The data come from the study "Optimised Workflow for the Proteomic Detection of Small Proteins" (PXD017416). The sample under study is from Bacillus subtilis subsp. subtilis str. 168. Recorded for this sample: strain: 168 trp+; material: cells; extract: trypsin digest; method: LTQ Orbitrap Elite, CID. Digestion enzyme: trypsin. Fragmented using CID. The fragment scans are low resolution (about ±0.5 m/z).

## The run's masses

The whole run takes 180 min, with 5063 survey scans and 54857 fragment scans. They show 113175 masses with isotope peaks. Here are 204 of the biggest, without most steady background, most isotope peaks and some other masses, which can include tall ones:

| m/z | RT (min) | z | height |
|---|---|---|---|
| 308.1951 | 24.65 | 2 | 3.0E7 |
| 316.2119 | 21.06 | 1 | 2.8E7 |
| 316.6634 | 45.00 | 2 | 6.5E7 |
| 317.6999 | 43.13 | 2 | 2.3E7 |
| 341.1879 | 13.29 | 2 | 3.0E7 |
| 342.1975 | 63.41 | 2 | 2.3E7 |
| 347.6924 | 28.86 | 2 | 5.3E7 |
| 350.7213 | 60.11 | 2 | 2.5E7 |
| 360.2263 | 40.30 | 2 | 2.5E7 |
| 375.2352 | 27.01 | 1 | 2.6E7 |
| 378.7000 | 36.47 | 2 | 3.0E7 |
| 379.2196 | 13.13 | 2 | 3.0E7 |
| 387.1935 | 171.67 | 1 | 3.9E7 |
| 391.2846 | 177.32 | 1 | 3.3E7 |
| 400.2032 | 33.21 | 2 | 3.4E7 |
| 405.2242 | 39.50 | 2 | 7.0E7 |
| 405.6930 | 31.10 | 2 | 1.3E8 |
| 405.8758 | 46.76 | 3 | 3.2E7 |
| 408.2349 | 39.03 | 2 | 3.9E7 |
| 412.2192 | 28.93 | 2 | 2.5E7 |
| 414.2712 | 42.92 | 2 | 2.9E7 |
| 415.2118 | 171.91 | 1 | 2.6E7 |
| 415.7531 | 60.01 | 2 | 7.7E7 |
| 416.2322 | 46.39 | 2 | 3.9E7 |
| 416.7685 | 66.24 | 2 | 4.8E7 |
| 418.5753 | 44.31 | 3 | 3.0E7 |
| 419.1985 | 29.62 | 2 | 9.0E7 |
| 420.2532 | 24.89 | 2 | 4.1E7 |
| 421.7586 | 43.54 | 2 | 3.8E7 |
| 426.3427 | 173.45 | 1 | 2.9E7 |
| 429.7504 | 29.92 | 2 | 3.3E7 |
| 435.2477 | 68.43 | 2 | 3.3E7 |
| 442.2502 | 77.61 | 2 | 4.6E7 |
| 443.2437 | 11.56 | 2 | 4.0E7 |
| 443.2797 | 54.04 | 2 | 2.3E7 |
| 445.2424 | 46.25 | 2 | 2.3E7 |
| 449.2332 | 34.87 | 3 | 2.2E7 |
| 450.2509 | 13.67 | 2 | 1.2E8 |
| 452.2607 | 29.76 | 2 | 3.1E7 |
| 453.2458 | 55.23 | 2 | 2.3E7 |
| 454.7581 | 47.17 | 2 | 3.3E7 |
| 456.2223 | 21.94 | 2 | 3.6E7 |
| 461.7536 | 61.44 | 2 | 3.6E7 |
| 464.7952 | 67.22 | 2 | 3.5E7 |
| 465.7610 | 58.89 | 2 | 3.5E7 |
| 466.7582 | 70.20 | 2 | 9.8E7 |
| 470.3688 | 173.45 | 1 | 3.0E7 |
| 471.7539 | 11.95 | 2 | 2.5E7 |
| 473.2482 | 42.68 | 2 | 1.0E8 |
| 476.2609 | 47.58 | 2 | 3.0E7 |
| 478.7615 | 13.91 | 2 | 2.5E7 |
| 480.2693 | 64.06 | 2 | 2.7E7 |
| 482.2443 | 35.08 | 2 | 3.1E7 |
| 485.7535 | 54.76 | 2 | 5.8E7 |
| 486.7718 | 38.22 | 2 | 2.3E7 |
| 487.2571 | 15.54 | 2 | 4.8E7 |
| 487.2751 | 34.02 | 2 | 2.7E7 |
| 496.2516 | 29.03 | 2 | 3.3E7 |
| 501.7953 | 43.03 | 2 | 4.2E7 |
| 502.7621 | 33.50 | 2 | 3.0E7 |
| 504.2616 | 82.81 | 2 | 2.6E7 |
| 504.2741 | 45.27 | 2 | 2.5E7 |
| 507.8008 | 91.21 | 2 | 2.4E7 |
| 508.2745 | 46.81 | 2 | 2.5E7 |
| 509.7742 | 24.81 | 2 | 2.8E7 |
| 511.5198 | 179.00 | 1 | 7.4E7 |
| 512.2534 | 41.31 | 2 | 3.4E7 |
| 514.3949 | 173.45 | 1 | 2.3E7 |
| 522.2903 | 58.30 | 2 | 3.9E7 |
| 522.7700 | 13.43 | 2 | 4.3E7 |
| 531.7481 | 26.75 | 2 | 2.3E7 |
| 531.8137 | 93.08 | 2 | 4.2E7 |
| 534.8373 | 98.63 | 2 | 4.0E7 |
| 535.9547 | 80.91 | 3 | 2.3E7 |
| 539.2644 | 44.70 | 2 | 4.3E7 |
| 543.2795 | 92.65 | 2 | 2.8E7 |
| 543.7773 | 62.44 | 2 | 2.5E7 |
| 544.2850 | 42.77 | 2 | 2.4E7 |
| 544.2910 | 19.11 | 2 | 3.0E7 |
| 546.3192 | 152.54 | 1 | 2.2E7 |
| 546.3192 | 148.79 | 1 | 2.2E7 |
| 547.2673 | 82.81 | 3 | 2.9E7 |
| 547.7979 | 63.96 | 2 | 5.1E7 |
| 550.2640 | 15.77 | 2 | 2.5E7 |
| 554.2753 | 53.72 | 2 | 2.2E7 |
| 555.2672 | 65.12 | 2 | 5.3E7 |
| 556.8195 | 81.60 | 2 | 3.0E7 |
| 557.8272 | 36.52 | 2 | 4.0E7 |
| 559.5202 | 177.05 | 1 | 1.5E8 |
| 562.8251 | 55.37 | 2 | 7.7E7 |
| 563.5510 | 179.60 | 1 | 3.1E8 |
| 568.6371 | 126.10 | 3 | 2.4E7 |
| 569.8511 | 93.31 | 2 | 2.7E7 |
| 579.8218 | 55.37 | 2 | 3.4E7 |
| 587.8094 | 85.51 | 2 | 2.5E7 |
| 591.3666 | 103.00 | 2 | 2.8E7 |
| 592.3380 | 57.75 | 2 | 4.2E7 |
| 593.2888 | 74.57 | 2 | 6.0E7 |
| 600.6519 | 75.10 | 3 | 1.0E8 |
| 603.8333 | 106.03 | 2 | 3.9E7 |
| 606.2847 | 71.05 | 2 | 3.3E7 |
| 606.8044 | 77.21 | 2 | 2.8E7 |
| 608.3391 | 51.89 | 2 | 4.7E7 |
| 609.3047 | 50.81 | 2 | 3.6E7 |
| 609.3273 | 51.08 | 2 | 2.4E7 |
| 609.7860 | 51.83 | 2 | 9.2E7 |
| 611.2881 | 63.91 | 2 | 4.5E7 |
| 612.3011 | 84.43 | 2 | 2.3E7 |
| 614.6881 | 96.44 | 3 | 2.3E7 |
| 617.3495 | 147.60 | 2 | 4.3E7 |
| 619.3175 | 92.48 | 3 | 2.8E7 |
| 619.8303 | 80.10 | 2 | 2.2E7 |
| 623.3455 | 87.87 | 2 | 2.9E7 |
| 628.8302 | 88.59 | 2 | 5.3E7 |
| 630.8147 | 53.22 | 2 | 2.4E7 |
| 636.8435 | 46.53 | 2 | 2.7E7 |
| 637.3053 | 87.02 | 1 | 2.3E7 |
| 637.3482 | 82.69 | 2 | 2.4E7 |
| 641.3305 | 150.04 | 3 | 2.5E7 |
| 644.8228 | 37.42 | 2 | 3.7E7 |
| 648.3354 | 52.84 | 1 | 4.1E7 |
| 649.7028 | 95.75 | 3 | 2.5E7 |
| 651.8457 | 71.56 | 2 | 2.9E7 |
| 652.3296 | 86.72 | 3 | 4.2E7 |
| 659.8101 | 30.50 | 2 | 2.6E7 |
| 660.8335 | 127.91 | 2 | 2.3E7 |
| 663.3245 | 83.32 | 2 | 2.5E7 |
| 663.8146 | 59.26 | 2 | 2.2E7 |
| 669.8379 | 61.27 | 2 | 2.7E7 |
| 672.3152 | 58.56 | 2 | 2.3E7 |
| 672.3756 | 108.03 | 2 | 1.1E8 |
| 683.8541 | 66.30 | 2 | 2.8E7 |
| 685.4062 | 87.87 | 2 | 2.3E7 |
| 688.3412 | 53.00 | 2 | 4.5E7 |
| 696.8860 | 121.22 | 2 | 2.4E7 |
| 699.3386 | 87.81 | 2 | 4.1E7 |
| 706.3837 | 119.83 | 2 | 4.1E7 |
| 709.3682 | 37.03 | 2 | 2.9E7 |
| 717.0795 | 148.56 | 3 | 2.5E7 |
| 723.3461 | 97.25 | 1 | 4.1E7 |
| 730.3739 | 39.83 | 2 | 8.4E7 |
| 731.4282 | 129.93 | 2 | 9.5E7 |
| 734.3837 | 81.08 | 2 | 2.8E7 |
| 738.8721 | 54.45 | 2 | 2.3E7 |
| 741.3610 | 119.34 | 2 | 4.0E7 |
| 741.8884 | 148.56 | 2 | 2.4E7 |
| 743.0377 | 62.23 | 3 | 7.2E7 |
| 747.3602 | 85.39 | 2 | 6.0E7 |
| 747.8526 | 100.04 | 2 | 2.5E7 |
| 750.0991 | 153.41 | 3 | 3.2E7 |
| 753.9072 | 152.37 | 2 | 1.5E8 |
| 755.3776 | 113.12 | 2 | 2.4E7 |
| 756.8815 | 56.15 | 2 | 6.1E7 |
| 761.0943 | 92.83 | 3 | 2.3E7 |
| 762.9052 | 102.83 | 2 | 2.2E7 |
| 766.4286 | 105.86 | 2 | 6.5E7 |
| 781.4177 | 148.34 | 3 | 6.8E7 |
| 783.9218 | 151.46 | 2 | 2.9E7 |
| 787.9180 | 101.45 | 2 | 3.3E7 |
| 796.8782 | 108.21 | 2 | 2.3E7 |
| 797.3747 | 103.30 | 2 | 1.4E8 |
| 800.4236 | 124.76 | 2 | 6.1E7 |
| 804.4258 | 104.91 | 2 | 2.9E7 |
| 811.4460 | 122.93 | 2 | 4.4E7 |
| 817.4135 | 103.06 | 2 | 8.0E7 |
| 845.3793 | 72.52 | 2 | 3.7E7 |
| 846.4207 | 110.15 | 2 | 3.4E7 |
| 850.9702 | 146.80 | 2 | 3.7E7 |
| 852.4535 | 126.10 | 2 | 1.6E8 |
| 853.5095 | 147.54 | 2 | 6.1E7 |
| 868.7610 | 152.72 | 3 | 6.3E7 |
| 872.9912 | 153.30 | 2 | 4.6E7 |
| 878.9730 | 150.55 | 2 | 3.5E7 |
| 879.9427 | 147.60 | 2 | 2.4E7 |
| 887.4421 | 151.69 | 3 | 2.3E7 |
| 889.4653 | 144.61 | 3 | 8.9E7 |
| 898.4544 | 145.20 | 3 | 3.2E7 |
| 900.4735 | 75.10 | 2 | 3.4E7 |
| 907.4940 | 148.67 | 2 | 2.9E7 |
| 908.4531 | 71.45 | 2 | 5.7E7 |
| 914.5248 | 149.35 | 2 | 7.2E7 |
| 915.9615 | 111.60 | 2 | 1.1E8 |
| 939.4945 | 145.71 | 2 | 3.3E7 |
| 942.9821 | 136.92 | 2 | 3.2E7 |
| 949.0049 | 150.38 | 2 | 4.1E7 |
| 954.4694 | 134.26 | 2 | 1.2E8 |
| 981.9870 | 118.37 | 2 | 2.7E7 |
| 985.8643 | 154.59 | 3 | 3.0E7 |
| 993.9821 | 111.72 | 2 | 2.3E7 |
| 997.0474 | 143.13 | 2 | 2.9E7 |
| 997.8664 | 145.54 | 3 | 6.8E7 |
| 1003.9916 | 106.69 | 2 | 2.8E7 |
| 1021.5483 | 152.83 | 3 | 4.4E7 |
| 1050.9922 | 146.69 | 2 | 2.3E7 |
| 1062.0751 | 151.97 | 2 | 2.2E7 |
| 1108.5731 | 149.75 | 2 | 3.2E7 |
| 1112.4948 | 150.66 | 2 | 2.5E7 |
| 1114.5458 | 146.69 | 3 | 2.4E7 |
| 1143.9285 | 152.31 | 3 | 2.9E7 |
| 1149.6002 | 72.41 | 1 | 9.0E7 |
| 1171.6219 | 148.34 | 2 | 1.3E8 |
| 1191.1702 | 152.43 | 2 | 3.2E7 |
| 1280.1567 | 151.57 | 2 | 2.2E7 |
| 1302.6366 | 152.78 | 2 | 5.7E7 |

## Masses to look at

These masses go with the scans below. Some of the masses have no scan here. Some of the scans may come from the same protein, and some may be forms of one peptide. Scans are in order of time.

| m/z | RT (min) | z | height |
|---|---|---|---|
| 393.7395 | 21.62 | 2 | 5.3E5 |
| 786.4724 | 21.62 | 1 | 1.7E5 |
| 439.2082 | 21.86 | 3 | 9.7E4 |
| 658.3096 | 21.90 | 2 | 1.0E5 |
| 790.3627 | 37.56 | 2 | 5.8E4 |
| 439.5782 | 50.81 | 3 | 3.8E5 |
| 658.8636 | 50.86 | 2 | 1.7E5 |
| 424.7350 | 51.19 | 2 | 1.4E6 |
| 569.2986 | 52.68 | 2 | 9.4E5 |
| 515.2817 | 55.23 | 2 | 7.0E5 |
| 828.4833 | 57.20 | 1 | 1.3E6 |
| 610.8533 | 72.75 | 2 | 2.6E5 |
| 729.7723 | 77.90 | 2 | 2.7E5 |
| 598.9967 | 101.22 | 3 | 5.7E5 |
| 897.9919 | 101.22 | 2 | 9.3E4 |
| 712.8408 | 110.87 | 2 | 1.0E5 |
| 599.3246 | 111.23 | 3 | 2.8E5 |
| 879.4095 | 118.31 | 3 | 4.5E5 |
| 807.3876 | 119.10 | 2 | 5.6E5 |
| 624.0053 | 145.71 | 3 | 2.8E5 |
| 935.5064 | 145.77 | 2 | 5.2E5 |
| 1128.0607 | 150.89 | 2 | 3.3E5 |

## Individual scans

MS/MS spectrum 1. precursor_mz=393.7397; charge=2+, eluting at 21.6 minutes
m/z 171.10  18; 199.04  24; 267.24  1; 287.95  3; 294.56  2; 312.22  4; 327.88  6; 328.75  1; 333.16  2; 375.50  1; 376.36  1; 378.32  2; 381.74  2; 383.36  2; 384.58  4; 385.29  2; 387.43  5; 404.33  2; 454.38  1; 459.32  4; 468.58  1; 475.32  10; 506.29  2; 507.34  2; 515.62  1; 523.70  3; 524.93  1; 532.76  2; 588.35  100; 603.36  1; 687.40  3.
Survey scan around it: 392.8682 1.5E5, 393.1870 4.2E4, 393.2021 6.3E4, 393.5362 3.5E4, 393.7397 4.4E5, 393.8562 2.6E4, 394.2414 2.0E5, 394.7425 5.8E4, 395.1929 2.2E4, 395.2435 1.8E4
Ions assigned:
m/z 588.35: y6
m/z 199.04: b2
m/z 171.10: a2
m/z 475.32: y5
m/z 312.22: b3
m/z 687.40: y7
m/z 404.33: y4
Best hit: VVIAAGEK
Confidence: firm, 99%
Lower-ranked matches: none close
Protein: Uncharacterized UDP-glucosyltransferase YdhE (ydhE, O05496)

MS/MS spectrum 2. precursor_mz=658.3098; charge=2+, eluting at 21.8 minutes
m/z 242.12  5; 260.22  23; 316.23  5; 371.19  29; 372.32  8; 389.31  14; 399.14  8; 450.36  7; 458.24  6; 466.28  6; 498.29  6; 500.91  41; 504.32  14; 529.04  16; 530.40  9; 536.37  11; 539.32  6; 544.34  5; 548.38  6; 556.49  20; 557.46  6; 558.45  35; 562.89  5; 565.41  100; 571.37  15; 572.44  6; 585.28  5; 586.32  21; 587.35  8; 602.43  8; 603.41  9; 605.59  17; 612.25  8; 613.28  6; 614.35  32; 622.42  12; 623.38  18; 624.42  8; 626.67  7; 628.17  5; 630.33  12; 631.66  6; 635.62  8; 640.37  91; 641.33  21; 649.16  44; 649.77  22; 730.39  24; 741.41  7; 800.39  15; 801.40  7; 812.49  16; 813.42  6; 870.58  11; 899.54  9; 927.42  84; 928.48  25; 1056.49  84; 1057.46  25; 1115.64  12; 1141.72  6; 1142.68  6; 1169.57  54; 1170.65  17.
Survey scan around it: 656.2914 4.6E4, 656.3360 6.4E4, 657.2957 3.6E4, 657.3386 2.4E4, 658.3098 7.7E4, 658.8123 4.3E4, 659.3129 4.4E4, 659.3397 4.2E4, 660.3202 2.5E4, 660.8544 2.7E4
Ions assigned:
m/z 565.41: y9^2
m/z 1056.49: b9
m/z 927.42: b8
m/z 1169.57: b10
m/z 649.16: prec-18^2
m/z 500.91: y8^2
m/z 371.19: y3-18
m/z 928.48: b8 iso1
m/z 1057.46: b9 iso1
m/z 730.39: y6
m/z 260.22: y2
m/z 586.32: b5
m/z 556.49: y9-18^2
m/z 1170.65: b10 iso1
m/z 812.49: b7
m/z 389.31: y3
m/z 504.32: y4
m/z 587.35: b5 iso1
m/z 813.42: b7 iso1
m/z 585.28: b10^2
m/z 316.23: b3
Best hit: ADENRPEDEIK
Confidence: firm, 99%
Lower-ranked matches: none close
Protein: Fructose-1,6-bisphosphatase class 3 (fbp, Q45597)

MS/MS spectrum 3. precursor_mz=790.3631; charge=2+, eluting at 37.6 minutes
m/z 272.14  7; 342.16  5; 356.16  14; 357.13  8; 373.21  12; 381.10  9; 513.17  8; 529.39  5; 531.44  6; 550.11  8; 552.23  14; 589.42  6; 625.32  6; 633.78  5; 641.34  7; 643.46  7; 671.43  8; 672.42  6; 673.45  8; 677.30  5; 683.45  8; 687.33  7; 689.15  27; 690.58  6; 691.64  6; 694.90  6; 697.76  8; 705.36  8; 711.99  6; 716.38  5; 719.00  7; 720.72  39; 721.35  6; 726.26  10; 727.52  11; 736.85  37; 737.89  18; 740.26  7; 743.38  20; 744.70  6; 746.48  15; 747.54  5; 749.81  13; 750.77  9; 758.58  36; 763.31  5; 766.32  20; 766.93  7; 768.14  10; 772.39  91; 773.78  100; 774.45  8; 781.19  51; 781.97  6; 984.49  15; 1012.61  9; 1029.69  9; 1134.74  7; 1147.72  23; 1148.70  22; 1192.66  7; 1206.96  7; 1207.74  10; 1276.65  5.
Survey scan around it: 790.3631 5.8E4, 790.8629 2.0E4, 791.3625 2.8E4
Ions assigned: -
Best hit: no reliable match

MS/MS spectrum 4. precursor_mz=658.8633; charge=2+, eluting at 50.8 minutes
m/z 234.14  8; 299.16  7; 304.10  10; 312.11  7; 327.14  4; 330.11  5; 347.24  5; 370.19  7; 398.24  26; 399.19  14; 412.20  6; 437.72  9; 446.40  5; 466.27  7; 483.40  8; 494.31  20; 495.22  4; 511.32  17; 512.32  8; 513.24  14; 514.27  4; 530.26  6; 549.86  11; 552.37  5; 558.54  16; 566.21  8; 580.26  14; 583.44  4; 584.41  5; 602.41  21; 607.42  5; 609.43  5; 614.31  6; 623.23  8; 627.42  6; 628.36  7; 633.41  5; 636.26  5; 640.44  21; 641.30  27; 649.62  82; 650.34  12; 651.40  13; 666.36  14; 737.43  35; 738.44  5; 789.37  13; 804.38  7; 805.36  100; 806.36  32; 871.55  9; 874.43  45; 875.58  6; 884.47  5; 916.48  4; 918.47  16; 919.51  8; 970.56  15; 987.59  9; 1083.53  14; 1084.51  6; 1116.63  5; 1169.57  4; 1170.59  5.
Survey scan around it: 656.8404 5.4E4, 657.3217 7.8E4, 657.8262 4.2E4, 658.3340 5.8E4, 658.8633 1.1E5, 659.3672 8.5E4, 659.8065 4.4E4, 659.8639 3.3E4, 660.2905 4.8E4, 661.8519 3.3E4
Ions assigned:
m/z 649.62: prec-18^2
m/z 874.43: y8
m/z 737.43: y7
m/z 602.41: y11^2
m/z 494.31: y9^2
m/z 970.56: b9 or y9-17
m/z 580.26: b5
m/z 1083.53: b10
m/z 666.36: y6
m/z 651.40: b6
m/z 549.86: y10-18^2
m/z 987.59: y9
m/z 871.55: b8
m/z 437.72: y8^2
m/z 234.14: y2
m/z 312.11: b3-18
m/z 875.58: y8 iso1
m/z 1084.51: b10 iso1
m/z 1170.59: b11
m/z 347.24: y3
m/z 738.44: y7 iso1
m/z 1116.63: y10
m/z 552.37: a5
m/z 609.43: y5
m/z 446.40: y4
m/z 633.41: b6-18
Best hit: LSELHAGYVISK
Confidence: firm, 99%
Lower-ranked matches: none close
Protein: Uncharacterized UDP-glucosyltransferase YdhE (ydhE, O05496)

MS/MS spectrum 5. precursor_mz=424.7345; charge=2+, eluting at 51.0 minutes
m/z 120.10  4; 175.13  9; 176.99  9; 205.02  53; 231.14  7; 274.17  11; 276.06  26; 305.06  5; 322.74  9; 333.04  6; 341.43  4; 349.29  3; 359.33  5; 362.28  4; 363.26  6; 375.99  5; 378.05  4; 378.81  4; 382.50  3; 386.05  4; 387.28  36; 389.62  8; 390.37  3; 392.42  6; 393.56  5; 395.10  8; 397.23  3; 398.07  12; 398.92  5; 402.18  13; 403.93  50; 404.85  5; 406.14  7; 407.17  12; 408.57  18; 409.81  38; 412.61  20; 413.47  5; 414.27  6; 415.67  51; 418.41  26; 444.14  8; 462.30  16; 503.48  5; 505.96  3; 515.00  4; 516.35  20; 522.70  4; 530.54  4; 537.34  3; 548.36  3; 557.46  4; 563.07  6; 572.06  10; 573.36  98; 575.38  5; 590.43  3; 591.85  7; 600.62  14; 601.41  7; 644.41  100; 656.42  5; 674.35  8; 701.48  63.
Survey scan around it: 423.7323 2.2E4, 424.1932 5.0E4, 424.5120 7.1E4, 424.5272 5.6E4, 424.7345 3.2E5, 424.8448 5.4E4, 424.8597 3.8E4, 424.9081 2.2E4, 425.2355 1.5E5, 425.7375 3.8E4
Ions assigned:
m/z 644.41: y6
m/z 573.36: y5
m/z 701.48: y7
m/z 205.02: b2
m/z 415.67: prec-18^2
m/z 387.28: y3
m/z 276.06: b3
m/z 516.35: y4
m/z 462.30: b5
m/z 274.17: y2
m/z 322.74: y6^2
m/z 176.99: a2
m/z 175.13: y1
m/z 674.35: b7
m/z 444.14: b5-18
m/z 656.42: b7-18
m/z 575.38: b6
Best hit: FGAGELVR
Confidence: firm, 99%
Lower-ranked matches: none close
Protein: Uncharacterized UDP-glucosyltransferase YdhE (ydhE, O05496)

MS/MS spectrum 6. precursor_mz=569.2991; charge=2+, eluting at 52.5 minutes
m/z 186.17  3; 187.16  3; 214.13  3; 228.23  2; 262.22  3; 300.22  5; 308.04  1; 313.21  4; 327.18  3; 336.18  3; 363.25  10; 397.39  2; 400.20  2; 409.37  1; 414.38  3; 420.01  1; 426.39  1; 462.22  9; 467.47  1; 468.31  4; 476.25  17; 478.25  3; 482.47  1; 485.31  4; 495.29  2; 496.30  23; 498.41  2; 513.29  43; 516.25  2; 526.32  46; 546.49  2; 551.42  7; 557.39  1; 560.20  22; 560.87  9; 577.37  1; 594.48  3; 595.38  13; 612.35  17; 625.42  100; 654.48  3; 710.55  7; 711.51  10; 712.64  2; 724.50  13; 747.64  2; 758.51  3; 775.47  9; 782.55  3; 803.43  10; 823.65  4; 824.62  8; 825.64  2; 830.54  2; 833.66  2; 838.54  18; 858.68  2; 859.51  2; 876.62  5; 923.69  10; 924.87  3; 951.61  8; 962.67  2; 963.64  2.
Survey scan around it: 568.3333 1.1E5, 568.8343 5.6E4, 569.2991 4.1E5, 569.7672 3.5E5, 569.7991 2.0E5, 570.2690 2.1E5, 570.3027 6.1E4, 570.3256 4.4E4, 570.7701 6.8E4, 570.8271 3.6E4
Ions assigned:
m/z 625.42: y5
m/z 526.32: y4
m/z 513.29: b5
m/z 496.30: b5-17
m/z 560.20: prec-18^2
m/z 838.54: y7
m/z 612.35: b6
m/z 476.25: y8^2
m/z 595.38: b6-17
m/z 724.50: y6
m/z 363.25: y3
m/z 775.47: b7
m/z 951.61: y8
m/z 876.62: b8
m/z 300.22: b3
m/z 313.21: y5^2
m/z 485.31: a5
m/z 262.22: y2
m/z 758.51: b7-17
m/z 187.16: b2
m/z 414.38: b4
m/z 594.48: b6-18
m/z 495.29: b5-18
m/z 859.51: b8-17
Best hit: GELNVVYTSR
Confidence: firm, 99%
Lower-ranked matches: none close
Protein: Uncharacterized UDP-glucosyltransferase YdhE (ydhE, O05496)

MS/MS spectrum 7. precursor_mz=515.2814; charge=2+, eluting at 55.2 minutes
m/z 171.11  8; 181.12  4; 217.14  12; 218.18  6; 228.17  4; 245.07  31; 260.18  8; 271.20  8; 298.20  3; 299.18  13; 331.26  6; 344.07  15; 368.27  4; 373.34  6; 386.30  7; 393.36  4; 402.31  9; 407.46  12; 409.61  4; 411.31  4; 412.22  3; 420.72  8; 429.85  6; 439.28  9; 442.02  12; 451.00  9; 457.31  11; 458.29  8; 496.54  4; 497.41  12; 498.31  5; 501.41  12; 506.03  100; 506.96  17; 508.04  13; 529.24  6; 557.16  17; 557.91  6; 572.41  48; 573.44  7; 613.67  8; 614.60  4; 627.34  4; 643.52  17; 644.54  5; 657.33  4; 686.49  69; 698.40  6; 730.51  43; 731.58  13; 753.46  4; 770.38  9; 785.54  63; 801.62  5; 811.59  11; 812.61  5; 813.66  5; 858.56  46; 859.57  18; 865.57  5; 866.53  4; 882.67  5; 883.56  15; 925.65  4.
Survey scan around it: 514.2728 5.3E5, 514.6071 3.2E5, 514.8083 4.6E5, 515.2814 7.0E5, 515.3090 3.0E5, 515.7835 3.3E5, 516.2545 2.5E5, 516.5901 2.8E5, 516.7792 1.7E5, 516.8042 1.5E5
Ions assigned:
m/z 506.03: prec-18^2
m/z 686.49: y6
m/z 785.54: y7
m/z 572.41: y5
m/z 245.07: b2
m/z 883.56: b8
m/z 344.07: b3 or y6^2
m/z 501.41: y4
m/z 217.14: a2
m/z 770.38: b7
m/z 260.18: y2
m/z 573.44: y5 iso1
m/z 373.34: y3
m/z 529.24: b5
m/z 865.57: b8-18
m/z 393.36: y7^2
m/z 657.33: b6
m/z 753.46: b7-17
Best hit: DEVNAQILK
Confidence: firm, 99%
Lower-ranked matches: none close
Protein: Uncharacterized UDP-glucosyltransferase YdhE (ydhE, O05496)

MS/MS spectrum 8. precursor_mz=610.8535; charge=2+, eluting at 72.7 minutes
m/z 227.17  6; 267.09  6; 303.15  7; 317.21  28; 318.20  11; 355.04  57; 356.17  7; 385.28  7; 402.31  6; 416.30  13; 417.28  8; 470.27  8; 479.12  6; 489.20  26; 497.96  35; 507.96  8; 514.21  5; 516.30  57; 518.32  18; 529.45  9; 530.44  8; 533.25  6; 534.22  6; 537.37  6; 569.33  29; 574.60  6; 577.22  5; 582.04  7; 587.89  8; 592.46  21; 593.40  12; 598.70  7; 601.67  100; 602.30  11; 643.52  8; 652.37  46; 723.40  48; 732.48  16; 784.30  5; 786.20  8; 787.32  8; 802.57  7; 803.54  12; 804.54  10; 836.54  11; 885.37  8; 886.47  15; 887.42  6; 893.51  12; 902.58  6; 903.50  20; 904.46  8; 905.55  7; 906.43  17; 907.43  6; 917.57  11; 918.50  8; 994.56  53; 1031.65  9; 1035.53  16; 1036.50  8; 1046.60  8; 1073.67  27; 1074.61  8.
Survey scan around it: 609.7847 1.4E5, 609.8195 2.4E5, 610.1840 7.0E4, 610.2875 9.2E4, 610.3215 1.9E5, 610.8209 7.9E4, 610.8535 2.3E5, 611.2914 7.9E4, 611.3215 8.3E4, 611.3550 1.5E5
Ions assigned:
m/z 601.67: prec-18^2
m/z 994.56: y9
m/z 723.40: y6
m/z 652.37: y5
m/z 497.96: y9^2
m/z 569.33: b6
m/z 489.20: y4
m/z 732.48: b7
m/z 893.51: y8
m/z 836.54: y7
m/z 1046.60: b10
m/z 303.15: y2
m/z 227.17: b2
m/z 402.31: y3
Best hit: LITGLAYSVQR
Confidence: firm, 99%
Lower-ranked matches: none close
Protein: Fructose-1,6-bisphosphatase class 3 (fbp, Q45597)

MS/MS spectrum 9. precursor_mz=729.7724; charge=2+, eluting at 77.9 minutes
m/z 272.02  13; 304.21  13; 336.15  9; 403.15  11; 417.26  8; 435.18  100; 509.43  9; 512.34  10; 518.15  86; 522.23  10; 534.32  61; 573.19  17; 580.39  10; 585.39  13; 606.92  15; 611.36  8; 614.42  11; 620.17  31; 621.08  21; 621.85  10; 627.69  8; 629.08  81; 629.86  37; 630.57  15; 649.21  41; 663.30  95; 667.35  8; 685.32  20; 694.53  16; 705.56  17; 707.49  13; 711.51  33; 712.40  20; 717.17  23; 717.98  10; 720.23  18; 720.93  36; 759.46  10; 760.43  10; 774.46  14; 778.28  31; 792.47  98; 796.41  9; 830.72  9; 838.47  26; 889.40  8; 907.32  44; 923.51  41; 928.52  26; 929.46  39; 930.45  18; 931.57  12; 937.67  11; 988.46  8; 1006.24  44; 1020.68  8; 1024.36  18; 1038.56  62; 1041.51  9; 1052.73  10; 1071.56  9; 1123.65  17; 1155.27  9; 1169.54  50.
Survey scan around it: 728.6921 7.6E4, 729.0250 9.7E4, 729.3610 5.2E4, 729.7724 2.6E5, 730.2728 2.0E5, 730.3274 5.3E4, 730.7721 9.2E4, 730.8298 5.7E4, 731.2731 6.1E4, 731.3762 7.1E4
Ions assigned:
m/z 435.18: y3
m/z 792.47: y6
m/z 663.30: y5
m/z 518.15: b4-18
m/z 1038.56: y8
m/z 534.32: y4
m/z 1169.54: y9
m/z 907.32: b7-18
m/z 923.51: y7
m/z 649.21: b5-18
m/z 720.93: prec-18^2
m/z 778.28: b6-18
m/z 1024.36: b8
m/z 774.46: y6-18
m/z 304.21: y2
m/z 585.39: y9^2
m/z 403.15: b3-18
m/z 796.41: b6
m/z 667.35: b5
m/z 417.26: y3-18
Best hit: EC(cam)MDMEEVMER
Confidence: firm, 99%
Lower-ranked matches: none close
Protein: Uncharacterized UDP-glucosyltransferase YdhE (ydhE, O05496)

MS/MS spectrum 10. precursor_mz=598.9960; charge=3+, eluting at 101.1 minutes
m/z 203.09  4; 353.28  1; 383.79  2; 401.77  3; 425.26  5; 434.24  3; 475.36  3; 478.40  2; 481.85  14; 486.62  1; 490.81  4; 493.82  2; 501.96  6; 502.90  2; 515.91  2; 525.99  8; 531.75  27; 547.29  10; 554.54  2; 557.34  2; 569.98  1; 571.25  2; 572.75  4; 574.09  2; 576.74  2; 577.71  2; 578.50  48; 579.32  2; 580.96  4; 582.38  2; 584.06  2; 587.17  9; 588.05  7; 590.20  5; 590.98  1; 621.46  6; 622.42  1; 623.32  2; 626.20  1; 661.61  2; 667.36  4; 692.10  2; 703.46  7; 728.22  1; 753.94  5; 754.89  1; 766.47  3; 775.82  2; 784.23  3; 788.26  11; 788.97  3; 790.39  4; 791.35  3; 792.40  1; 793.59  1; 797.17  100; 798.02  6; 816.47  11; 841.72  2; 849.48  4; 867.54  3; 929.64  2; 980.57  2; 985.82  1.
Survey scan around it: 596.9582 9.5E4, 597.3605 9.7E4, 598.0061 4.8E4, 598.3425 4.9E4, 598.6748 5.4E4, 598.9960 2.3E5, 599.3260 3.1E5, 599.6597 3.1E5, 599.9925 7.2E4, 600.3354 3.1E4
Ions assigned:
m/z 797.17: y15^2
m/z 531.75: b11^2 or y15^3
m/z 788.26: y15-18^2 or y15-17^2
m/z 501.96: y9^2
m/z 203.09: b2
m/z 692.10: y13^2
m/z 574.09: y11^2
Best hit: TTPIHVGSPNGILDFVK
Confidence: firm, 99%
Lower-ranked matches: none close
Protein: Uncharacterized UDP-glucosyltransferase YdhE (ydhE, O05496)

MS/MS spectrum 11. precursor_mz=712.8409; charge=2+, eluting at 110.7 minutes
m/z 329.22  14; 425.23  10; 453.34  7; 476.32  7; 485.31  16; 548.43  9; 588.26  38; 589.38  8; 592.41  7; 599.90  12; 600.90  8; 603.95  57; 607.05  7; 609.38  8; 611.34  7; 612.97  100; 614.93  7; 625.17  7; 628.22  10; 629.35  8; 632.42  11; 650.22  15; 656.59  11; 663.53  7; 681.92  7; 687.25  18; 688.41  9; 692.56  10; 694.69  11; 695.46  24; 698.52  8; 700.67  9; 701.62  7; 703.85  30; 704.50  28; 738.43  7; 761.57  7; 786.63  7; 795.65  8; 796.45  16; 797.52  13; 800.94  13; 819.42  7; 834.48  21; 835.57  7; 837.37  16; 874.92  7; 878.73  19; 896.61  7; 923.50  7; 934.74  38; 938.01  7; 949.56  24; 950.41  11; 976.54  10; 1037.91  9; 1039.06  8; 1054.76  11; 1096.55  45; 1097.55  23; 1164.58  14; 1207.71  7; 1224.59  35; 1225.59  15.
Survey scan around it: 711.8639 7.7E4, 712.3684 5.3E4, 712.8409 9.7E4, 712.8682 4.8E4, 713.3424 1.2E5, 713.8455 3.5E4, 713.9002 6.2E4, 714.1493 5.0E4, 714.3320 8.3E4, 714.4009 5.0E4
Ions assigned:
m/z 612.97: y9^2
m/z 603.95: y9-18^2
m/z 1096.55: y8
m/z 588.26: y4
m/z 1224.59: y9
m/z 703.85: prec-18^2
m/z 949.56: y7
m/z 1097.55: y8 iso1
m/z 834.48: y6
m/z 687.25: y5
m/z 837.37: b7
m/z 1225.59: y9 iso1
m/z 329.22: b3
m/z 950.41: y7 iso1
m/z 425.23: y3
m/z 688.41: y5 iso1
m/z 589.38: y4 iso1
m/z 819.42: b7-18
m/z 1207.71: y9-17
m/z 476.32: b4
m/z 835.57: y6 iso1
m/z 738.43: b6
Best hit: SIQFDFVYYDK
Confidence: firm, 99%
Lower-ranked matches: none close
Protein: Uncharacterized UDP-glucosyltransferase YdhE (ydhE, O05496)

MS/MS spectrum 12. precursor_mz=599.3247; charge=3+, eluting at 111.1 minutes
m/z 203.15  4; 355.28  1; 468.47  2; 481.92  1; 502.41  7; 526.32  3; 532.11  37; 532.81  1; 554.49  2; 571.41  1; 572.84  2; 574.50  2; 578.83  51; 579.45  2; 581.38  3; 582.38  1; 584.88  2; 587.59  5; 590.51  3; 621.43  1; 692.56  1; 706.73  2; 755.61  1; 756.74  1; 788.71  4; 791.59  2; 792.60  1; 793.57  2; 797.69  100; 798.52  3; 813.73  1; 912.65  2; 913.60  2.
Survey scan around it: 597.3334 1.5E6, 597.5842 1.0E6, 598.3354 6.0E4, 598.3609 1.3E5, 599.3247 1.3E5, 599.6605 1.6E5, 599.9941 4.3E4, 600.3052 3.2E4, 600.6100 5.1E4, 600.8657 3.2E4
Ions assigned:
m/z 797.69: y15^2
m/z 532.11: b11^2
m/z 502.41: y9^2
m/z 203.15: b2
m/z 788.71: y15-18^2
m/z 793.57: b8
Best hit: TTPIHVGSPN(deam)GILDFVK
Confidence: good, 90%
Lower-ranked matches: none close
Protein: Uncharacterized UDP-glucosyltransferase YdhE (ydhE, O05496)

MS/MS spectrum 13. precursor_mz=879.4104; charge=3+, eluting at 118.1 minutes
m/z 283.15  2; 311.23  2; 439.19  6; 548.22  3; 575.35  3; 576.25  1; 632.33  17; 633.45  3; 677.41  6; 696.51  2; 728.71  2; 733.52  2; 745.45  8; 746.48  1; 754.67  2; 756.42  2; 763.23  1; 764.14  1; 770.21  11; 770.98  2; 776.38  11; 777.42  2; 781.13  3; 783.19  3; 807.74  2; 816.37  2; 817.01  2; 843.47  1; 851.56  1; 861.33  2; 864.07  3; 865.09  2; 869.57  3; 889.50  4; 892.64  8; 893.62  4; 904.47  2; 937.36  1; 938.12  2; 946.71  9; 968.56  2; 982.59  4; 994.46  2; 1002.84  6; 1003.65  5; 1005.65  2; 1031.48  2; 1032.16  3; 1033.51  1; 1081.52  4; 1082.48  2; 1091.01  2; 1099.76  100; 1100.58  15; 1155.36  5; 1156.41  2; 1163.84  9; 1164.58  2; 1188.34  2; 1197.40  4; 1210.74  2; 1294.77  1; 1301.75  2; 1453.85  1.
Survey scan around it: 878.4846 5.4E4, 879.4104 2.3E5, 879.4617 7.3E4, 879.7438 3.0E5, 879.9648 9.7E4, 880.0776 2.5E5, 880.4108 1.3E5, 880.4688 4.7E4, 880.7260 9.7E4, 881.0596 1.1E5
Ions assigned:
m/z 1099.76: y19^2
m/z 632.33: y6
m/z 776.38: y20^3
m/z 770.21: y20-18^3
m/z 946.71: b15^2
m/z 1163.84: y20^2
m/z 745.45: y7
m/z 892.64: y8
m/z 1002.84: b16^2
m/z 439.19: b3
m/z 893.62: y8 iso1
m/z 864.07: b14-18^2
m/z 575.35: y5
m/z 633.45: y6 iso1
m/z 696.51: y12-18^2
m/z 1031.48: b17^2
m/z 576.25: y5 iso1
m/z 746.48: y7 iso1
Best hit: YFQPESDRFGDEC(cam)LFIGPSFPK
Confidence: firm, 99%
Lower-ranked matches: none close
Protein: Uncharacterized UDP-glucosyltransferase YdhE (ydhE, O05496)

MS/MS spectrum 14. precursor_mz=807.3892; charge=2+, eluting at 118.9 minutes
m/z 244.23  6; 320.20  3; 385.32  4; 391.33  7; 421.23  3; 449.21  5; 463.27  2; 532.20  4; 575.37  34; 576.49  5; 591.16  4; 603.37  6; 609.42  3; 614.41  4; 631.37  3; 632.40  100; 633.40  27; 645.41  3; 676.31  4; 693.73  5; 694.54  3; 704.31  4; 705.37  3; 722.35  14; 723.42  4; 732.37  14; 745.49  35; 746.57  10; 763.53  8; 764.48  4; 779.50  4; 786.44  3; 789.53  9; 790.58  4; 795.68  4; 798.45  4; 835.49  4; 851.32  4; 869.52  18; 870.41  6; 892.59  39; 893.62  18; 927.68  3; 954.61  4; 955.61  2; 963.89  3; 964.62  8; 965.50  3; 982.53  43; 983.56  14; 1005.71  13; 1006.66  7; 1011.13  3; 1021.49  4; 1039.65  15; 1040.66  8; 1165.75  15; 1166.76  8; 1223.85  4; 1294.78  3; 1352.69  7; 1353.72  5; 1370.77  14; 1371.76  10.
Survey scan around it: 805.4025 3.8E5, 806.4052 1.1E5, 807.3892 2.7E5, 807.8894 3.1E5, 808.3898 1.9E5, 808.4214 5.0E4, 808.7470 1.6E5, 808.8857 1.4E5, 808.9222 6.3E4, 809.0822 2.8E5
Compared with scan 13, this peptide measures about 1022.45 Da lighter. Shared peaks include that scan's y5, y6, y7 and y8.
Ions assigned:
m/z 632.40: y6
m/z 982.53: b8
m/z 892.59: y8
m/z 745.49: y7
m/z 575.37: y5
m/z 633.40: y6 iso1
m/z 893.62: y8 iso1
m/z 869.52: b7
m/z 1039.65: b9
m/z 1165.75: y10
m/z 722.35: b6
m/z 1370.77: b12
m/z 983.56: b8 iso1
m/z 1005.71: y9
m/z 1371.76: b12 iso1
m/z 746.57: y7 iso1
m/z 1040.66: b9 iso1
m/z 964.62: b8-18
m/z 1166.76: y10 iso1
m/z 1006.66: y9 iso1
m/z 1352.69: b12-18
m/z 391.33: y3
m/z 244.23: y2
m/z 870.41: b7 iso1
m/z 1353.72: b12-18 iso1
m/z 576.49: y5 iso1
m/z 449.21: b4
m/z 704.31: b6-18
m/z 614.41: y6-18
m/z 1021.49: b9-18
m/z 954.61: a8
m/z 723.42: b6 iso1
m/z 798.45: prec-18^2
m/z 609.42: b5
m/z 965.50: b8-18 iso1
m/z 320.20: b3
m/z 421.23: a4
m/z 1294.78: y11
Best hit: FGDEC(cam)LFIGPSFPK
Confidence: firm, 99%
Lower-ranked matches: none close
Protein: Uncharacterized UDP-glucosyltransferase YdhE (ydhE, O05496)

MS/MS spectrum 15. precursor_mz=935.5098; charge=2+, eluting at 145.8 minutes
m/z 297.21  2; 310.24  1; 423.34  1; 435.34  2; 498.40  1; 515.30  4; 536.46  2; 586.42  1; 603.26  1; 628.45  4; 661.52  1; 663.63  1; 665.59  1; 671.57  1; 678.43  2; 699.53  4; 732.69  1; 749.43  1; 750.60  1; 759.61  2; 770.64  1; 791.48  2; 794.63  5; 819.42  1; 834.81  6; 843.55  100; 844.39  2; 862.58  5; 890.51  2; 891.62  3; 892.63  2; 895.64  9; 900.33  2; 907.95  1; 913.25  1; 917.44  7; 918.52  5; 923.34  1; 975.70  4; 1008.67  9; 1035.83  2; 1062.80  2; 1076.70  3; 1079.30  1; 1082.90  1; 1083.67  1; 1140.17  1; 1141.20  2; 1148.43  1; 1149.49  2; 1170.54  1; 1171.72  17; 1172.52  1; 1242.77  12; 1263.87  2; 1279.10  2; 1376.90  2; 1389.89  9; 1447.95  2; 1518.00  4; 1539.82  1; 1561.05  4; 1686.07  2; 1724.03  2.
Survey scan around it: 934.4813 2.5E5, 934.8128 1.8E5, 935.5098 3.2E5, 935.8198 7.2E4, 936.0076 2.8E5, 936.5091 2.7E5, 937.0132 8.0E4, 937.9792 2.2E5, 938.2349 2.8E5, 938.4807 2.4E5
Ions assigned:
m/z 843.55: y14^2
m/z 1171.72: y9
m/z 1242.77: y10
m/z 1008.67: y8
m/z 1389.89: y11
m/z 895.64: y7
m/z 834.81: y14-18^2
m/z 862.58: b8
m/z 794.63: y6
m/z 699.53: b7
m/z 1518.00: y12
m/z 975.70: b9
m/z 628.45: b6
m/z 1561.05: b14
m/z 1076.70: b10
m/z 536.46: y4
m/z 1686.07: y14
m/z 759.61: y12^2
m/z 1447.95: b13
m/z 1724.03: b15
Best hit: ALPAQFAYITEELLYK
Confidence: good, 90%
Lower-ranked matches: none close
Protein: Fructose-1,6-bisphosphatase class 3 (fbp, Q45597)

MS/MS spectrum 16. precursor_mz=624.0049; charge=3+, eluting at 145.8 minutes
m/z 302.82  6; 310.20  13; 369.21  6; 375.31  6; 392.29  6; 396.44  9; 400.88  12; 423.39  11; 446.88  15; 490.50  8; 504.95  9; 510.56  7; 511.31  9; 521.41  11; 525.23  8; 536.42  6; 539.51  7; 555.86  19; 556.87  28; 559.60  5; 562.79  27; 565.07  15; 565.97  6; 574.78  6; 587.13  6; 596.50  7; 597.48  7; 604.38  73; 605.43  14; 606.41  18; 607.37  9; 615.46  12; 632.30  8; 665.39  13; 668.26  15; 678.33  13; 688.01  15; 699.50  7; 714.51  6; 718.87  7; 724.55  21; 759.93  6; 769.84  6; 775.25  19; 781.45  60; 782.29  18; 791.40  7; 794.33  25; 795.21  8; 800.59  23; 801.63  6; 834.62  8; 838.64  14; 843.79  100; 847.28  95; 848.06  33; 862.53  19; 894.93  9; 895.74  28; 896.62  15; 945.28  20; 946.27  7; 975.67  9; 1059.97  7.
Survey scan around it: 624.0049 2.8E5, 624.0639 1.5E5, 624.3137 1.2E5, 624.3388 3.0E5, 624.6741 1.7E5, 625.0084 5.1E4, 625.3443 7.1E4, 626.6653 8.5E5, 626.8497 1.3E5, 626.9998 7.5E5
Same neutral mass as scan 15, in a different charge state and at about the same time. The peaks in common include scan 15's b7, b9, y4, y6, y7 and y14^2.
Ions assigned:
m/z 843.79: y14^2
m/z 895.74: y7
m/z 794.33: y6
m/z 724.55: b13^2
m/z 862.53: b8 or b15^2
m/z 896.62: y7 iso1
m/z 668.26: b12^2
m/z 665.39: y5
m/z 310.20: y2
m/z 423.39: y3
m/z 504.95: y8^2
m/z 975.67: b9
m/z 699.50: b7
m/z 536.42: y4
Best hit: ALPAQFAYITEELLYK
Confidence: firm, 99%
Lower-ranked matches: none close
Protein: Fructose-1,6-bisphosphatase class 3 (fbp, Q45597)

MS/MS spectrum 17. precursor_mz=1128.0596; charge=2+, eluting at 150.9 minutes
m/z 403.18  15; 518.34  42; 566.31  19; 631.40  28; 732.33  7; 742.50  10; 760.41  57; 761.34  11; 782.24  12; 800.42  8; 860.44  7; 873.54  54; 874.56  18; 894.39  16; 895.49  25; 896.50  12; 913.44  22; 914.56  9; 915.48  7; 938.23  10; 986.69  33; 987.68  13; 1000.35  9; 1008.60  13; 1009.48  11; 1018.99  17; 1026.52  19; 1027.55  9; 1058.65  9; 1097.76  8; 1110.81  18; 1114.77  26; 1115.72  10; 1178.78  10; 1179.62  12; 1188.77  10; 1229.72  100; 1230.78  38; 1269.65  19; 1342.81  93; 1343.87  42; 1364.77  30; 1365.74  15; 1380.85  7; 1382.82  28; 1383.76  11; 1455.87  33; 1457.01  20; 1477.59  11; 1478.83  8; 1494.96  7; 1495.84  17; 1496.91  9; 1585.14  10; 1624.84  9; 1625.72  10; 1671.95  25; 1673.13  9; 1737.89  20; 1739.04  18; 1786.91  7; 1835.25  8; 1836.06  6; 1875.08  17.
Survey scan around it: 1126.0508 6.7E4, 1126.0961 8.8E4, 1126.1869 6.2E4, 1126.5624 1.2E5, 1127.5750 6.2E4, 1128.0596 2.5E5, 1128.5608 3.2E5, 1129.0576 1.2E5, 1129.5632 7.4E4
Ions assigned:
m/z 1229.72: y11
m/z 1342.81: y12
m/z 760.41: y7
m/z 873.54: y8
m/z 1343.87: y12 iso1
m/z 518.34: y5
m/z 1230.78: y11 iso1
m/z 1455.87: y13
m/z 986.69: y9
m/z 1364.77: b11-18
m/z 1382.82: b11
m/z 631.40: y6
m/z 1114.77: y10
m/z 895.49: b7-18
m/z 1671.95: y15
m/z 913.44: b7
m/z 1457.01: y13 iso1
m/z 1737.89: b14
m/z 566.31: b4-18
m/z 1269.65: b10
m/z 1026.52: b8
m/z 874.56: y8 iso1
m/z 1739.04: b14 iso1
m/z 1495.84: b12
m/z 403.18: b3-18
m/z 1008.60: b8-18
m/z 987.68: y9 iso1
m/z 782.24: b6-18
m/z 1383.76: b11 iso1
m/z 761.34: y7 iso1
m/z 1115.72: y10 iso1
m/z 742.50: y7-18
m/z 1625.72: b13 iso1
m/z 1027.55: b8 iso1
m/z 914.56: b7 iso1
m/z 1496.91: b12 iso1
m/z 1624.84: b13
m/z 1673.13: y15 iso1
m/z 800.42: b6
m/z 1097.76: y10-17
Best hit: EQYYSEIIDQIIELGQADK
Confidence: firm, 99%
Lower-ranked matches: none close
Protein: Fructose-1,6-bisphosphatase class 3 (fbp, Q45597)

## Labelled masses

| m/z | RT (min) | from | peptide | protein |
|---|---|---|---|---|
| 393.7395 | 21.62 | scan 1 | VVIAAGEK | ydhE |
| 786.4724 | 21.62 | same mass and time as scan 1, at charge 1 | VVIAAGEK | ydhE |
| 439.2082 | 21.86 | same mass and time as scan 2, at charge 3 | ADENRPEDEIK | fbp |
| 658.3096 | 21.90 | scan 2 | ADENRPEDEIK | fbp |
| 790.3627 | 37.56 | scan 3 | not assigned | - |
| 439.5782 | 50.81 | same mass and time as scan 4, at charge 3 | LSELHAGYVISK | ydhE |
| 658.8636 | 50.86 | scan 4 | LSELHAGYVISK | ydhE |
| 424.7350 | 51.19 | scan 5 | FGAGELVR | ydhE |
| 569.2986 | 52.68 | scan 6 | GELNVVYTSR | ydhE |
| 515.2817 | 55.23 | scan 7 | DEVNAQILK | ydhE |
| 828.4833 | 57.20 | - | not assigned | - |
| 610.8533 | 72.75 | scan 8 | LITGLAYSVQR | fbp |
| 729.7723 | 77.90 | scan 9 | EC(cam)MDMEEVMER | ydhE |
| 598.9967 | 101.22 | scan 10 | TTPIHVGSPNGILDFVK | ydhE |
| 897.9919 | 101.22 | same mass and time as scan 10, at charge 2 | TTPIHVGSPNGILDFVK | ydhE |
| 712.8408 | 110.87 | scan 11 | SIQFDFVYYDK | ydhE |
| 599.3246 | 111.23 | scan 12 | TTPIHVGSPN(deam)GILDFVK | ydhE |
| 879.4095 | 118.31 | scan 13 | YFQPESDRFGDEC(cam)LFIGPSFPK | ydhE |
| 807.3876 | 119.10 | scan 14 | FGDEC(cam)LFIGPSFPK | ydhE |
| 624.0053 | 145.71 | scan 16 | ALPAQFAYITEELLYK | fbp |
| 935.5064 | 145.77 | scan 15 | ALPAQFAYITEELLYK | fbp |
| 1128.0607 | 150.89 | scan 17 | EQYYSEIIDQIIELGQADK | fbp |

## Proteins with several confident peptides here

- Scans 1, 4, 5, 6, 7, 9, 10, 11, 12, 13 and 14: 10 peptides of Uncharacterized UDP-glucosyltransferase YdhE (ydhE, O05496). These scans cover residues 60-76, 95-113, 179-210, 257-264, 330-350 and 375-385 of its 395 residues.
- Scans 2, 8, 15, 16 and 17: 4 peptides of Fructose-1,6-bisphosphatase class 3 (fbp, Q45597). These scans cover residues 135-150, 158-187 and 286-296 of its 641 residues.